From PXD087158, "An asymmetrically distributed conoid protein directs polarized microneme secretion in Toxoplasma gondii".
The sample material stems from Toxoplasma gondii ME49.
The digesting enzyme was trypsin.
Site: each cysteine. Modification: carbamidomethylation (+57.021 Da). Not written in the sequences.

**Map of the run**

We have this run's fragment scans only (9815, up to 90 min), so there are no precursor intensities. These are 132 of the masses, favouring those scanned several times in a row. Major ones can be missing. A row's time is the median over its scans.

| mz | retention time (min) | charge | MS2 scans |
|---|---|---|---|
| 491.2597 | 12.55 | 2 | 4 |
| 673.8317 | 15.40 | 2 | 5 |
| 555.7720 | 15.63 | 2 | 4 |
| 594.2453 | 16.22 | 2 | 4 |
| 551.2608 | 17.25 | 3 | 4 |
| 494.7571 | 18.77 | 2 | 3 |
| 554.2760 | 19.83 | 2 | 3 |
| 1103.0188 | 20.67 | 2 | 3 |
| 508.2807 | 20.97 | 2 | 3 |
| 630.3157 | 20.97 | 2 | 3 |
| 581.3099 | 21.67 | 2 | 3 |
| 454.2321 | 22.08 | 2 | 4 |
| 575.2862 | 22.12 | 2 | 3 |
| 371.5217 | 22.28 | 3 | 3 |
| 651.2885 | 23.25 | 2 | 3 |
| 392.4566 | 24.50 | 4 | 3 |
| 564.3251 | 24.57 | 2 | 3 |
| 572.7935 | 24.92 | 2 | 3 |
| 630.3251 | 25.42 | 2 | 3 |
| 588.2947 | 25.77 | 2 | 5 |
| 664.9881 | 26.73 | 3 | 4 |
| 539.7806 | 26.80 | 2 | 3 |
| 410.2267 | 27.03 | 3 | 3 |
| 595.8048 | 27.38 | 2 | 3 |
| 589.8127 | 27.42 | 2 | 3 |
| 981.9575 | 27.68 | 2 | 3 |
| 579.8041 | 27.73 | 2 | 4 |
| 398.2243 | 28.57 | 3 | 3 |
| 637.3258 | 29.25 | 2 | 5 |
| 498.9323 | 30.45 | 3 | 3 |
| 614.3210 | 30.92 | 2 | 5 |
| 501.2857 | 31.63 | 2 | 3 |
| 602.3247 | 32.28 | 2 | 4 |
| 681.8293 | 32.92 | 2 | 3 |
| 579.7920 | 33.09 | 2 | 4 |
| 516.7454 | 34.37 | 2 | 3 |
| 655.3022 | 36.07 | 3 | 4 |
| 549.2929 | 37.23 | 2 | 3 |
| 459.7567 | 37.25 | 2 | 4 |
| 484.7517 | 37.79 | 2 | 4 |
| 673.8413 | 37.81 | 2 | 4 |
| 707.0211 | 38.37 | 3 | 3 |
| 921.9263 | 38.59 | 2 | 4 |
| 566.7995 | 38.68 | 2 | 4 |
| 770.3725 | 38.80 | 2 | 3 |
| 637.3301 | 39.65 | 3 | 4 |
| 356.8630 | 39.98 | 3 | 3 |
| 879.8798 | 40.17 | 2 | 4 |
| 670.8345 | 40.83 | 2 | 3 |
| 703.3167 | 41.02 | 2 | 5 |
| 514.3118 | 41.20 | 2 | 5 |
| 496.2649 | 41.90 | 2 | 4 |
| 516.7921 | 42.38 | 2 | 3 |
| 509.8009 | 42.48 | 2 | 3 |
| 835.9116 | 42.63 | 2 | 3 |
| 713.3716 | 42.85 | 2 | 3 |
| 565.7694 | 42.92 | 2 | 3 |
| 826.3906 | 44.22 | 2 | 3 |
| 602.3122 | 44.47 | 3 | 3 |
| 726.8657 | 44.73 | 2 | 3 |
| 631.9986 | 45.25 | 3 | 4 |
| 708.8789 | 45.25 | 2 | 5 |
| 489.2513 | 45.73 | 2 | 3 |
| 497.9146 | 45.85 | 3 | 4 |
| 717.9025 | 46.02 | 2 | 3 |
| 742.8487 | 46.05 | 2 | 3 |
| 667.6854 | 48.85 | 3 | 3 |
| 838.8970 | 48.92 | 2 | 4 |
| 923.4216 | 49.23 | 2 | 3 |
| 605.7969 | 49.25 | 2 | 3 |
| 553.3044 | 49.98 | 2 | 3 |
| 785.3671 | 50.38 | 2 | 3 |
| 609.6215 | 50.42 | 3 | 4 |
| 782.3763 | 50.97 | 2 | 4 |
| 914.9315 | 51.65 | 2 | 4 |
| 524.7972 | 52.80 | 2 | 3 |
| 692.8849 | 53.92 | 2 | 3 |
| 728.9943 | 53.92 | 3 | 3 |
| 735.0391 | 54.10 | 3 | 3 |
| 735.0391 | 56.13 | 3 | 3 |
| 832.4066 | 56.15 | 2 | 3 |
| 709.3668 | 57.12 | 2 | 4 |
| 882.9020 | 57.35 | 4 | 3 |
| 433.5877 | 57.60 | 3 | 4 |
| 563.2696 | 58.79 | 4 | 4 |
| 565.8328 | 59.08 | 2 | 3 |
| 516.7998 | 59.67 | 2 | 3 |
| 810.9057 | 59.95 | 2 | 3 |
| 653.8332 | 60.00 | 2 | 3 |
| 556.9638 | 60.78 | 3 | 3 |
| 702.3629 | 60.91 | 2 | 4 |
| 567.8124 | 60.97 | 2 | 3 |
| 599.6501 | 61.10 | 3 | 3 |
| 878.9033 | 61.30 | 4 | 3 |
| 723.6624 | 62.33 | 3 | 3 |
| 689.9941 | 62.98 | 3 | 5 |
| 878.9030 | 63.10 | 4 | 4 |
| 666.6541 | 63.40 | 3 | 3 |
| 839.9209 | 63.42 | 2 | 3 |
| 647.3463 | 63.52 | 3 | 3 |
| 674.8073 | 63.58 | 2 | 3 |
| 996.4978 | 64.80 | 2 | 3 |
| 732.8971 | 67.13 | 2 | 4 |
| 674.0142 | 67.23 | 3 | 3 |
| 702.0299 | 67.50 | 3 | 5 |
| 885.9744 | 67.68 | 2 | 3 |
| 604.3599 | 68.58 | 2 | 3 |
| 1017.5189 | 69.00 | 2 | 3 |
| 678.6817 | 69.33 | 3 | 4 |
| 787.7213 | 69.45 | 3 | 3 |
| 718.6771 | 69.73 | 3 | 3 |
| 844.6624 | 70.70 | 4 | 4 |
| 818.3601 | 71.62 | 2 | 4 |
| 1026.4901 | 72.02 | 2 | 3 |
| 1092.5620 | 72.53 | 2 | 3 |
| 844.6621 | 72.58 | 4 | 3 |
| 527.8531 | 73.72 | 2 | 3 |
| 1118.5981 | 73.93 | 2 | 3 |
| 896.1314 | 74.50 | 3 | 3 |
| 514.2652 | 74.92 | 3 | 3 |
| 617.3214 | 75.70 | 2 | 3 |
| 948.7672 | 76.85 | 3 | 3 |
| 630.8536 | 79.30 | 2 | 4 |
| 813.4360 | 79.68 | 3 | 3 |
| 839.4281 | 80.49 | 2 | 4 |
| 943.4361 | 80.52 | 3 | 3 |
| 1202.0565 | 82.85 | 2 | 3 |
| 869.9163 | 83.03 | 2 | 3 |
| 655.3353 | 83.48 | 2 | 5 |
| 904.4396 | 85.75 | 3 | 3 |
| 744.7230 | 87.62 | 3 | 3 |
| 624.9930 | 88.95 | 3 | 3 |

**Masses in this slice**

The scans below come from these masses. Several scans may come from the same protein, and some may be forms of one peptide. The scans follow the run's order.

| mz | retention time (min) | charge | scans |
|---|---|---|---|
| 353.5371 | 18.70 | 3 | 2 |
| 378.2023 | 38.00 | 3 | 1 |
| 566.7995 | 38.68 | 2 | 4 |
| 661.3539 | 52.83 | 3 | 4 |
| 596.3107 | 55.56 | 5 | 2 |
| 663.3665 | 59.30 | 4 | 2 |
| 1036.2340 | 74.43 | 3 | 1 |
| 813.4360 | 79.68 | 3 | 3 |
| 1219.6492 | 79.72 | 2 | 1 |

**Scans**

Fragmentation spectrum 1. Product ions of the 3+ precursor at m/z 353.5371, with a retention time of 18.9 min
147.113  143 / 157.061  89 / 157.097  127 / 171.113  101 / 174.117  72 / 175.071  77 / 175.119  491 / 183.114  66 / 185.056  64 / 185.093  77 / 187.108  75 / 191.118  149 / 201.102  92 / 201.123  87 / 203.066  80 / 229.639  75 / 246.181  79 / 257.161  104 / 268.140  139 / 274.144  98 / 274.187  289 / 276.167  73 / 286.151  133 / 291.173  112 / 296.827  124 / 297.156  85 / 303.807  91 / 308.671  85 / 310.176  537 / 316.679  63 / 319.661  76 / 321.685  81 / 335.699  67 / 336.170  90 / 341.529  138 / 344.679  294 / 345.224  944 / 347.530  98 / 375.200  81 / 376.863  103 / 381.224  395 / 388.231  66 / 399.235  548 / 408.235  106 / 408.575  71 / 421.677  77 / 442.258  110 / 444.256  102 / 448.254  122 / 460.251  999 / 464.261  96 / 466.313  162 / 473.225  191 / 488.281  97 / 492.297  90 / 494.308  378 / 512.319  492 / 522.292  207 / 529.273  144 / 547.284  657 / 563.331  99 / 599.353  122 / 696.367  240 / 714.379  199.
Peptide: ERILSDAVR
ID confidence: 99%
Source protein: pyruvate carboxylase (TGME49_284190, S8F846)
Annotation:
175.12,y(1)
274.19,y(2)
345.22,y(3)
460.25,y(4)
547.28,y(5)
274.14,y(5) 2+
286.15,b(2)
399.24,b(3)
512.32,b(4)
599.35,b(5)
714.38,b(6)
257.16,y(2)-NH3
529.27,y(5)-H2O
321.69,y(6)-H2O 2+
268.14,b(2)-H2O
381.22,b(3)-H2O
191.12,b(3)-H2O 2+
494.31,b(4)-H2O
291.17,b(5)-H2O 2+
696.37,b(6)-H2O
347.53,precursor-H2O 3+
171.11,AV internal
175.07,SD-CO internal
183.11,LS-H2O internal
185.06,SD-H2O internal
201.12,LS internal
203.07,SD internal

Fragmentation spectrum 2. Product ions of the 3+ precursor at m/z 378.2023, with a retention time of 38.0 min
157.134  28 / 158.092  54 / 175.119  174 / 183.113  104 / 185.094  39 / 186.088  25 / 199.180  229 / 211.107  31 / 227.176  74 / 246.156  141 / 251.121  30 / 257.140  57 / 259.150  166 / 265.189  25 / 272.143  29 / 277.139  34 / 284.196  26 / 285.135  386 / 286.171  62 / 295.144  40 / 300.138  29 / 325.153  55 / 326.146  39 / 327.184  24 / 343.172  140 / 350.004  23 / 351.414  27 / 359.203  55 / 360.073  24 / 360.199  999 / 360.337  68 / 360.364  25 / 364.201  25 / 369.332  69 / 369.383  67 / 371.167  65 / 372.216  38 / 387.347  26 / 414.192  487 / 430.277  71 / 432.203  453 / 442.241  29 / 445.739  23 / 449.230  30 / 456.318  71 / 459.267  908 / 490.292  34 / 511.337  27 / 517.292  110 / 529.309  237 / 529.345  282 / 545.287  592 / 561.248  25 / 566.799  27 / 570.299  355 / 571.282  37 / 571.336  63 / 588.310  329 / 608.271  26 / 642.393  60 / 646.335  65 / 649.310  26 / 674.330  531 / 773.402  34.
Peptide: HFFIEVNAR
ID confidence: 99%
Source protein: pyruvate carboxylase (TGME49_284190, S8F846)
Annotation:
175.12,y(1)
246.16,y(2)
360.20,y(3)
459.27,y(4)
588.31,y(5)
285.14,b(2)
432.20,b(3)
545.29,b(4)
674.33,b(5)
773.40,b(6)
158.09,y(1)-NH3
343.17,y(3)-NH3
442.24,y(4)-NH3
570.30,y(5)-H2O
571.28,y(5)-NH3
414.19,b(3)-H2O
257.14,a(2)
517.29,a(4)
646.34,a(5)
566.80,precursor 2+
186.09,NA internal
295.14,FF internal

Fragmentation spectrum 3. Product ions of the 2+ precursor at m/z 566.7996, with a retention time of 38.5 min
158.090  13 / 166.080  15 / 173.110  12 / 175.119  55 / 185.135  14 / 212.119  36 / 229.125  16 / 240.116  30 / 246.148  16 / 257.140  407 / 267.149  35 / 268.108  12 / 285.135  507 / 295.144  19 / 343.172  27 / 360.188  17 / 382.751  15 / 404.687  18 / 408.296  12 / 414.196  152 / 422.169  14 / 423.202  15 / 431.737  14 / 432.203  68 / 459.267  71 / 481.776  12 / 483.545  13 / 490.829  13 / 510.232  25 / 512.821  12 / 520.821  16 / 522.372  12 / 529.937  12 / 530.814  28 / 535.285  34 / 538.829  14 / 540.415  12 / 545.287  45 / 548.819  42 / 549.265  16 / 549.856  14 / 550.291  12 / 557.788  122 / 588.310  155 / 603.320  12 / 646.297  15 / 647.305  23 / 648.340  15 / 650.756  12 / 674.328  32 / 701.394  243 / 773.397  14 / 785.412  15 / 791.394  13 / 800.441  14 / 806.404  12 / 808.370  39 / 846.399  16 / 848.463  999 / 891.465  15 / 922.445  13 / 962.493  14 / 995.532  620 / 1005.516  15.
Same neutral mass as scan 2, in a different charge state. The peaks in common include scan 2's b(2), b(3), b(4), b(5), b(6), y(1), y(4) and y(5).
Peptide: HFFIEVNAR
ID confidence: 99%
Source protein: pyruvate carboxylase (TGME49_284190, S8F846)
Annotation:
175.12,y(1)
459.27,y(4)
588.31,y(5)
701.39,y(6)
848.46,y(7)
995.53,y(8)
285.14,b(2)
432.20,b(3)
545.29,b(4)
674.33,b(5)
773.40,b(6)
158.09,y(1)-NH3
343.17,y(3)-NH3
414.20,b(3)-H2O
257.14,a(2)
557.79,precursor-H2O 2+
267.15,FF-CO internal
295.14,FF internal

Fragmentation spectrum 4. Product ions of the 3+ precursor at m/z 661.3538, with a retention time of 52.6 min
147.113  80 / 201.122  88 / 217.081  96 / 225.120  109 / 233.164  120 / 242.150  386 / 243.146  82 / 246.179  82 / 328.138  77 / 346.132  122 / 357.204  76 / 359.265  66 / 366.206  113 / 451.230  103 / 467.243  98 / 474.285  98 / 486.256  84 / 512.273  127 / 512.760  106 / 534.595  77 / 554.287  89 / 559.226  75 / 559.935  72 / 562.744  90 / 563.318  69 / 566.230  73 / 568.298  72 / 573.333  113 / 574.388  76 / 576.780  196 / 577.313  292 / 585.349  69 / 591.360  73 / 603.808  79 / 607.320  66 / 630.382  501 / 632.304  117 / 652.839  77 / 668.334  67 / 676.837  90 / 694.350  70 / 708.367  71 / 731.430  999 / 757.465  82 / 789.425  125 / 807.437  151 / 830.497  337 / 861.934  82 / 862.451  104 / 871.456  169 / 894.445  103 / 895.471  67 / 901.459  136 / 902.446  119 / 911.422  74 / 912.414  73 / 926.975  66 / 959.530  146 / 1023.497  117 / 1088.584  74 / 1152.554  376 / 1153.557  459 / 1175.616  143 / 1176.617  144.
Peptide: LQVEHTVSEEVTGVDLVK
ID confidence: 99%
Source protein: pyruvate carboxylase (TGME49_284190, S8F846)
Annotation:
147.11,y(1)
246.18,y(2)
359.27,y(3)
630.38,y(6)
731.43,y(7)
830.50,y(8)
1088.58,y(10)
1175.62,y(11)
242.15,b(2)
607.32,b(5)
708.37,b(6)
807.44,b(7)
1152.55,b(10)
576.78,b(10) 2+
676.84,b(12) 2+
789.43,b(7)-H2O
201.12,TV internal
217.08,SE internal
1153.56,b(10) isotope
1176.62,y(11) isotope

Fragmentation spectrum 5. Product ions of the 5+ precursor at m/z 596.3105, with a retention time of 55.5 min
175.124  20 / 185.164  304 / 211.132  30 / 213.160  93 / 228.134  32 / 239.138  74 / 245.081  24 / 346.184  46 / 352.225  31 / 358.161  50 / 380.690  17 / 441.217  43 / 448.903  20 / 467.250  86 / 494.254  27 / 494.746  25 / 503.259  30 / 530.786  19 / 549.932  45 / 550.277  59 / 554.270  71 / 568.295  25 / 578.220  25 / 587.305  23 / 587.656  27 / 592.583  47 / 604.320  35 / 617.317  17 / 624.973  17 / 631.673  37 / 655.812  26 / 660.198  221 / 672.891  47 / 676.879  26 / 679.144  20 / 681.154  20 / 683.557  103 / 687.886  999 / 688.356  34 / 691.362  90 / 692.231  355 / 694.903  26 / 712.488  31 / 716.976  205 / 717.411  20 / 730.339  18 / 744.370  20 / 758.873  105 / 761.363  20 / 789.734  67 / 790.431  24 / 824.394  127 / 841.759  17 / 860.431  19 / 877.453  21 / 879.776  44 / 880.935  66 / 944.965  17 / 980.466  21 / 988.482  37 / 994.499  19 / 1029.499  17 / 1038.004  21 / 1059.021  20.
Peptide: LVQNGVHIEVQIMGDHFGNVVHLHER
ID confidence: 99%
Source protein: pyruvate carboxylase (TGME49_284190, S8F846)
Annotation:
441.22,y(3)
691.36,y(5)
346.18,y(5) 2+
790.43,y(6)
530.79,y(9) 2+
604.32,y(10) 2+
448.90,y(11) 3+
758.87,y(13) 2+
824.39,y(14) 2+
549.93,y(14) 3+
880.94,y(15) 2+
944.97,y(16) 2+
994.50,y(17) 2+
1059.02,y(18) 2+
789.73,y(20) 3+
841.76,y(22) 3+
879.78,y(23) 3+
213.16,b(2)
185.16,a(2)

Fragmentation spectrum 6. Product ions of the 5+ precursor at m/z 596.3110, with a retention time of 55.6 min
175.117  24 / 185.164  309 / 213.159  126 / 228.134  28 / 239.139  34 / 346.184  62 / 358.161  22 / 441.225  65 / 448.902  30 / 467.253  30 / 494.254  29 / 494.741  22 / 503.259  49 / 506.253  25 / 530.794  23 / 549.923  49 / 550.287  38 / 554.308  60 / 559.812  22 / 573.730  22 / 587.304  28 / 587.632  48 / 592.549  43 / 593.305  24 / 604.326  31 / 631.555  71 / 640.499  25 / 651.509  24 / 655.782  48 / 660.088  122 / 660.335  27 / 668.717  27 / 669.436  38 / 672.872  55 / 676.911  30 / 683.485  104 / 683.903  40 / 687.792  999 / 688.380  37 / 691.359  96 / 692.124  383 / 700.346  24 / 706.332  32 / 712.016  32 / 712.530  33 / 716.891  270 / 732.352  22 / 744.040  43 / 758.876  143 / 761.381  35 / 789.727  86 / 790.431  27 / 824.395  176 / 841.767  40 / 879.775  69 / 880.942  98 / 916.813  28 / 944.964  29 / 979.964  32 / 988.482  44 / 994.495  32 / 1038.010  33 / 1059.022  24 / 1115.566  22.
Same precursor as scan 5 and at about the same time. The peaks in common include that scan's y(14) 3+, y(15) 2+, y(16) 2+, y(17) 2+, y(18) 2+, y(20) 3+, y(22) 3+ and y(23) 3+.
Peptide: LVQNGVHIEVQIMGDHFGNVVHLHER
ID confidence: 99%
Source protein: pyruvate carboxylase (TGME49_284190, S8F846)
Annotation:
175.12,y(1)
441.23,y(3)
554.31,y(4)
691.36,y(5)
346.18,y(5) 2+
790.43,y(6)
530.79,y(9) 2+
604.33,y(10) 2+
448.90,y(11) 3+
758.88,y(13) 2+
506.25,y(13) 3+
824.40,y(14) 2+
549.92,y(14) 3+
880.94,y(15) 2+
587.63,y(15) 3+
944.96,y(16) 2+
994.50,y(17) 2+
1059.02,y(18) 2+
1115.57,y(19) 2+
744.04,y(19) 3+
789.73,y(20) 3+
841.77,y(22) 3+
879.78,y(23) 3+
213.16,b(2)
185.16,a(2)

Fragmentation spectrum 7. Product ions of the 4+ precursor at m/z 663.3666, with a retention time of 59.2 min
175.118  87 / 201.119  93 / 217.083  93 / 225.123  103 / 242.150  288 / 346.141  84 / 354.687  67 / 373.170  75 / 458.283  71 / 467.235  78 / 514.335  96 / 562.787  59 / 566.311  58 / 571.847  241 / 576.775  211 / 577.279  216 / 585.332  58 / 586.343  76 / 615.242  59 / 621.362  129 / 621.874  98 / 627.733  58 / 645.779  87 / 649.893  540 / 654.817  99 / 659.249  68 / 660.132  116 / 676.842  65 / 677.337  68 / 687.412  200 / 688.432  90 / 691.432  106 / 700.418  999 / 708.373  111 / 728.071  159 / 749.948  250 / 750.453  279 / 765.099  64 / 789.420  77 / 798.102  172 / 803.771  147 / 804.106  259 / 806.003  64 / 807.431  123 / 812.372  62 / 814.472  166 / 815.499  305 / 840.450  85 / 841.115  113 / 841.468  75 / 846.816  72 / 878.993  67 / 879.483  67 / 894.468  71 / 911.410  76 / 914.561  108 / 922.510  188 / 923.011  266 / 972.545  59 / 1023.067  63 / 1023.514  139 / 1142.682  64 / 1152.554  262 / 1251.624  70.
Compared with scan 4, this peptide measures about 668.40 Da heavier. Recurring here: that scan's b(2), b(6), b(7), b(10), b(10) 2+ and b(12) 2+. Shifted by that mass: that scan's y(1) to 815.50 (y(7) here).
Peptide: LQVEHTVSEEVTGVDLVKTQLAVR
ID confidence: 99%
Source protein: pyruvate carboxylase (TGME49_284190, S8F846)
Annotation:
175.12,y(1)
687.41,y(6)
815.50,y(7)
514.34,y(9) 2+
1142.68,y(10)
571.85,y(10) 2+
649.89,y(12) 2+
700.42,y(13) 2+
749.95,y(14) 2+
814.47,y(15) 2+
878.99,y(16) 2+
922.51,y(17) 2+
803.77,y(22) 3+
242.15,b(2)
708.37,b(6)
354.69,b(6) 2+
807.43,b(7)
894.47,b(8)
1023.51,b(9)
1152.55,b(10)
576.78,b(10) 2+
1251.62,b(11)
676.84,b(12) 2+
225.12,b(2)-NH3
789.42,b(7)-H2O
217.08,SE internal
373.17,TGVD internal
577.28,b(10) 2+ isotope
750.45,y(14) 2+ isotope
804.11,y(22) 3+ isotope
923.01,y(17) 2+ isotope

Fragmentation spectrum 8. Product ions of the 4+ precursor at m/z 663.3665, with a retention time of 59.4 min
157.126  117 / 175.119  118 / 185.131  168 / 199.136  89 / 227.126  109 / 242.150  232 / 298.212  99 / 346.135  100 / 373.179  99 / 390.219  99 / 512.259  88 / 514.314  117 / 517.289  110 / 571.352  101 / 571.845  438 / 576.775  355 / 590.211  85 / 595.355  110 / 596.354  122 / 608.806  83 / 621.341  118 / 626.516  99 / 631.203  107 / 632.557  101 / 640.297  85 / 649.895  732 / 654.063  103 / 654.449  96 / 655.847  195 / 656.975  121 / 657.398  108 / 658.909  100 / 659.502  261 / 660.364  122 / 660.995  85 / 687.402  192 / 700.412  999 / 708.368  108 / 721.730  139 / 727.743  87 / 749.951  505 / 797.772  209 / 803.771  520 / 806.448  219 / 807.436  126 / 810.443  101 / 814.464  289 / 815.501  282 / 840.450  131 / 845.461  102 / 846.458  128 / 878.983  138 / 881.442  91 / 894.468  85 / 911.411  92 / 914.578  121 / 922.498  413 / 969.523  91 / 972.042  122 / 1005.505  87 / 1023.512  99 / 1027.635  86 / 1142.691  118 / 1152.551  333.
Same precursor as scan 7 and at about the same time. The peaks in common include that scan's y(10), y(10) 2+, y(12) 2+, y(13) 2+, y(14) 2+, y(15) 2+, y(16) 2+ and y(22) 3+.
Peptide: LQVEHTVSEEVTGVDLVKTQLAVR
ID confidence: 99%
Source protein: pyruvate carboxylase (TGME49_284190, S8F846)
Annotation:
175.12,y(1)
815.50,y(7)
914.58,y(8)
1142.69,y(10)
571.85,y(10) 2+
649.90,y(12) 2+
700.41,y(13) 2+
749.95,y(14) 2+
814.46,y(15) 2+
878.98,y(16) 2+
972.04,y(18) 2+
803.77,y(22) 3+
846.46,y(23) 3+
242.15,b(2)
708.37,b(6)
807.44,b(7)
894.47,b(8)
1023.51,b(9)
512.26,b(9) 2+
1152.55,b(10)
576.78,b(10) 2+
1005.51,b(9)-H2O

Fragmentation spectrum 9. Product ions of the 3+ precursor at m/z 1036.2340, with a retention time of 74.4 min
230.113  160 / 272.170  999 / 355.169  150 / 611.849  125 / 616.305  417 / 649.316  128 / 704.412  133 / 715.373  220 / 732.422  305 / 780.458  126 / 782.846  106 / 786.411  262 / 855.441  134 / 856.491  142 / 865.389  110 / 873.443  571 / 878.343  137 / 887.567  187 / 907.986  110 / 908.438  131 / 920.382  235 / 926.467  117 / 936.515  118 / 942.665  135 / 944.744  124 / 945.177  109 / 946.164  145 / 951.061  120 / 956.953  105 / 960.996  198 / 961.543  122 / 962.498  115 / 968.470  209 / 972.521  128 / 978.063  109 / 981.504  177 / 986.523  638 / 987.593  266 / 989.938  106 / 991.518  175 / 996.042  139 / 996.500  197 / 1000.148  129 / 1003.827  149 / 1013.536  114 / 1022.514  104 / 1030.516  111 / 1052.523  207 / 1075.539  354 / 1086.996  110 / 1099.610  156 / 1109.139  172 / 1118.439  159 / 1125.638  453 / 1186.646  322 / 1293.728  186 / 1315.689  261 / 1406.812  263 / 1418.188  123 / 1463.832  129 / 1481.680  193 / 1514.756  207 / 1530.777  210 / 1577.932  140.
Peptide: TQLAVRQGASLPALGLSQESILSAVQTDPR
ID confidence: 99%
Source protein: pyruvate carboxylase (TGME49_284190, S8F846)
Annotation:
272.17,y(2)
616.31,y(5)
715.37,y(6)
786.41,y(7)
873.44,y(8)
986.52,y(9)
1099.61,y(10)
1186.65,y(11)
1315.69,y(12)
1530.78,y(14)
230.11,b(2)
1125.64,b(11)
611.85,b(12) 2+
1293.73,b(13)
1406.81,b(14)
1463.83,b(15)
732.42,b(15) 2+

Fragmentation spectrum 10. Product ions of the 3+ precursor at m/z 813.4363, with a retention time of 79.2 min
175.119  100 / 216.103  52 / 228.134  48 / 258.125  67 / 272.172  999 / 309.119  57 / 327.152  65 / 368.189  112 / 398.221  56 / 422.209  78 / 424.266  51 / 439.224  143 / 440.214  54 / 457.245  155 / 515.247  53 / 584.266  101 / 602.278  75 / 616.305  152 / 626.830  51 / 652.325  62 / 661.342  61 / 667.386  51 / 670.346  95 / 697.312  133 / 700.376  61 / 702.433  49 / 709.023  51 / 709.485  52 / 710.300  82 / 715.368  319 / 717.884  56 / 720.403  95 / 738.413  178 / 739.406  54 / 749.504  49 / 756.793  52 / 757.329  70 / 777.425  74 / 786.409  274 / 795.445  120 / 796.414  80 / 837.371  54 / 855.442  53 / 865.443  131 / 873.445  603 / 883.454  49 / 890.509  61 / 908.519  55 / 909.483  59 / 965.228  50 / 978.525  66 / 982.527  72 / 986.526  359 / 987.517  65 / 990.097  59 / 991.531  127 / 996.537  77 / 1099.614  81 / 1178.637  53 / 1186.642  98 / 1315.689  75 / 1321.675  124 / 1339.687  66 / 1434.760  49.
Against scan 9, the neutral mass is about 668.39 Da lighter. Shared peaks include scan 9's y(5), y(6), y(7), y(8), y(9), y(10), y(11) and y(12). Moved by the same mass: that scan's b(11) to 457.25 (b(5) here), b(14) to 738.41 (b(8) here).
Peptide: QGASLPALGLSQESILSAVQTDPR
ID confidence: 99%
Source protein: pyruvate carboxylase (TGME49_284190, S8F846)
Annotation:
175.12,y(1)
272.17,y(2)
616.31,y(5)
715.37,y(6)
786.41,y(7)
873.45,y(8)
986.53,y(9)
1099.61,y(10)
1186.64,y(11)
1315.69,y(12)
991.53,y(19) 2+
457.25,b(5)
738.41,b(8)
908.52,b(10)
1339.69,b(14)
982.53,y(19)-H2O 2+
440.21,b(5)-NH3
720.40,b(8)-H2O
777.43,b(9)-H2O
890.51,b(10)-H2O
978.53,b(11)-NH3
1321.68,b(14)-H2O
1434.76,b(15)-H2O
228.13,VQ internal

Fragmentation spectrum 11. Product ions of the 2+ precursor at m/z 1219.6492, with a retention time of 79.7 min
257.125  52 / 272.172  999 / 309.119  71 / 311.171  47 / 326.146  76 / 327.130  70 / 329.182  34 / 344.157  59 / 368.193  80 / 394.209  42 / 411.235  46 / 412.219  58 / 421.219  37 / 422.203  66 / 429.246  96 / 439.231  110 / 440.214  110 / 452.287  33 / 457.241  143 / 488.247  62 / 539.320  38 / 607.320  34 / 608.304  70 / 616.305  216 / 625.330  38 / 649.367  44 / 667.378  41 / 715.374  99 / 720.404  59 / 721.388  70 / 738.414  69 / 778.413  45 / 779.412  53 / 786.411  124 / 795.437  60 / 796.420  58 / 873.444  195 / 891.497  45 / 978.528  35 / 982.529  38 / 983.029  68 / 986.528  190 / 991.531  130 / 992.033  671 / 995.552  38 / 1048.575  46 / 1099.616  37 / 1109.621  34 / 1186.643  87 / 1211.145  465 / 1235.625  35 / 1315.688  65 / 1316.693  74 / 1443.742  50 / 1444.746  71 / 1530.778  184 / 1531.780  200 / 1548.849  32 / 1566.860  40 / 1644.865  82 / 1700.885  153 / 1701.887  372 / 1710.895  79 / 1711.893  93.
Same neutral mass as scan 10, at another charge. Shared peaks include that scan's y(6), y(7), y(8), y(9), y(10), y(11), y(12) and y(19) 2+.
Peptide: QGASLPALGLSQESILSAVQTDPR
ID confidence: 99%
Source protein: pyruvate carboxylase (TGME49_284190, S8F846)
Annotation:
272.17,y(2)
488.25,y(4)
616.31,y(5)
715.37,y(6)
786.41,y(7)
873.44,y(8)
986.53,y(9)
1099.62,y(10)
1186.64,y(11)
1315.69,y(12)
1443.74,y(13)
1530.78,y(14)
1700.89,y(16)
991.53,y(19) 2+
257.13,b(3)
344.16,b(4)
457.24,b(5)
625.33,b(7)
738.41,b(8)
795.44,b(9)
995.55,b(11)
982.53,y(19)-H2O 2+
326.15,b(4)-H2O
327.13,b(4)-NH3
439.23,b(5)-H2O
440.21,b(5)-NH3
607.32,b(7)-H2O
608.30,b(7)-NH3
720.40,b(8)-H2O
721.39,b(8)-NH3
778.41,b(9)-NH3
891.50,b(10)-NH3
978.53,b(11)-NH3
1235.63,b(13)-NH3
429.25,a(5)
1211.15,precursor-NH3 2+
311.17,LSQ-H2O internal
329.18,LSQ internal
452.29,PALGL internal
539.32,PALGLS internal
983.03,y(19)-H2O 2+ isotope
1316.69,y(12) isotope
1444.75,y(13) isotope
1531.78,y(14) isotope

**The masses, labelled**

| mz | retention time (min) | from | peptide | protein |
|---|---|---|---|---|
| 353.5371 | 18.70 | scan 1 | ERILSDAVR | pyruvate carboxylase (S8F846) |
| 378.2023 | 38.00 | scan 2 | HFFIEVNAR | pyruvate carboxylase (S8F846) |
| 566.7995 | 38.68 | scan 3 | HFFIEVNAR | pyruvate carboxylase (S8F846) |
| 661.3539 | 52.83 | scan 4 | LQVEHTVSEEVTGVDLVK | pyruvate carboxylase (S8F846) |
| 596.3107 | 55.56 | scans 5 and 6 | LVQNGVHIEVQIMGDHFGNVVHLHER | pyruvate carboxylase (S8F846) |
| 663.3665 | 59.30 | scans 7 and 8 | LQVEHTVSEEVTGVDLVKTQLAVR | pyruvate carboxylase (S8F846) |
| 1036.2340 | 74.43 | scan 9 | TQLAVRQGASLPALGLSQESILSAVQTDPR | pyruvate carboxylase (S8F846) |
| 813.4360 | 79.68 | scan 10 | QGASLPALGLSQESILSAVQTDPR | pyruvate carboxylase (S8F846) |
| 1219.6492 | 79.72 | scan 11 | QGASLPALGLSQESILSAVQTDPR | pyruvate carboxylase (S8F846) |

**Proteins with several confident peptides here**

- Scans 1, 2, 3, 4, 5, 6, 7, 8, 9, 10 and 11: 7 peptides of pyruvate carboxylase (TGME49_284190, S8F846). These scans cover residues 411-436, 462-470 and 492-548 of its 1391 residues.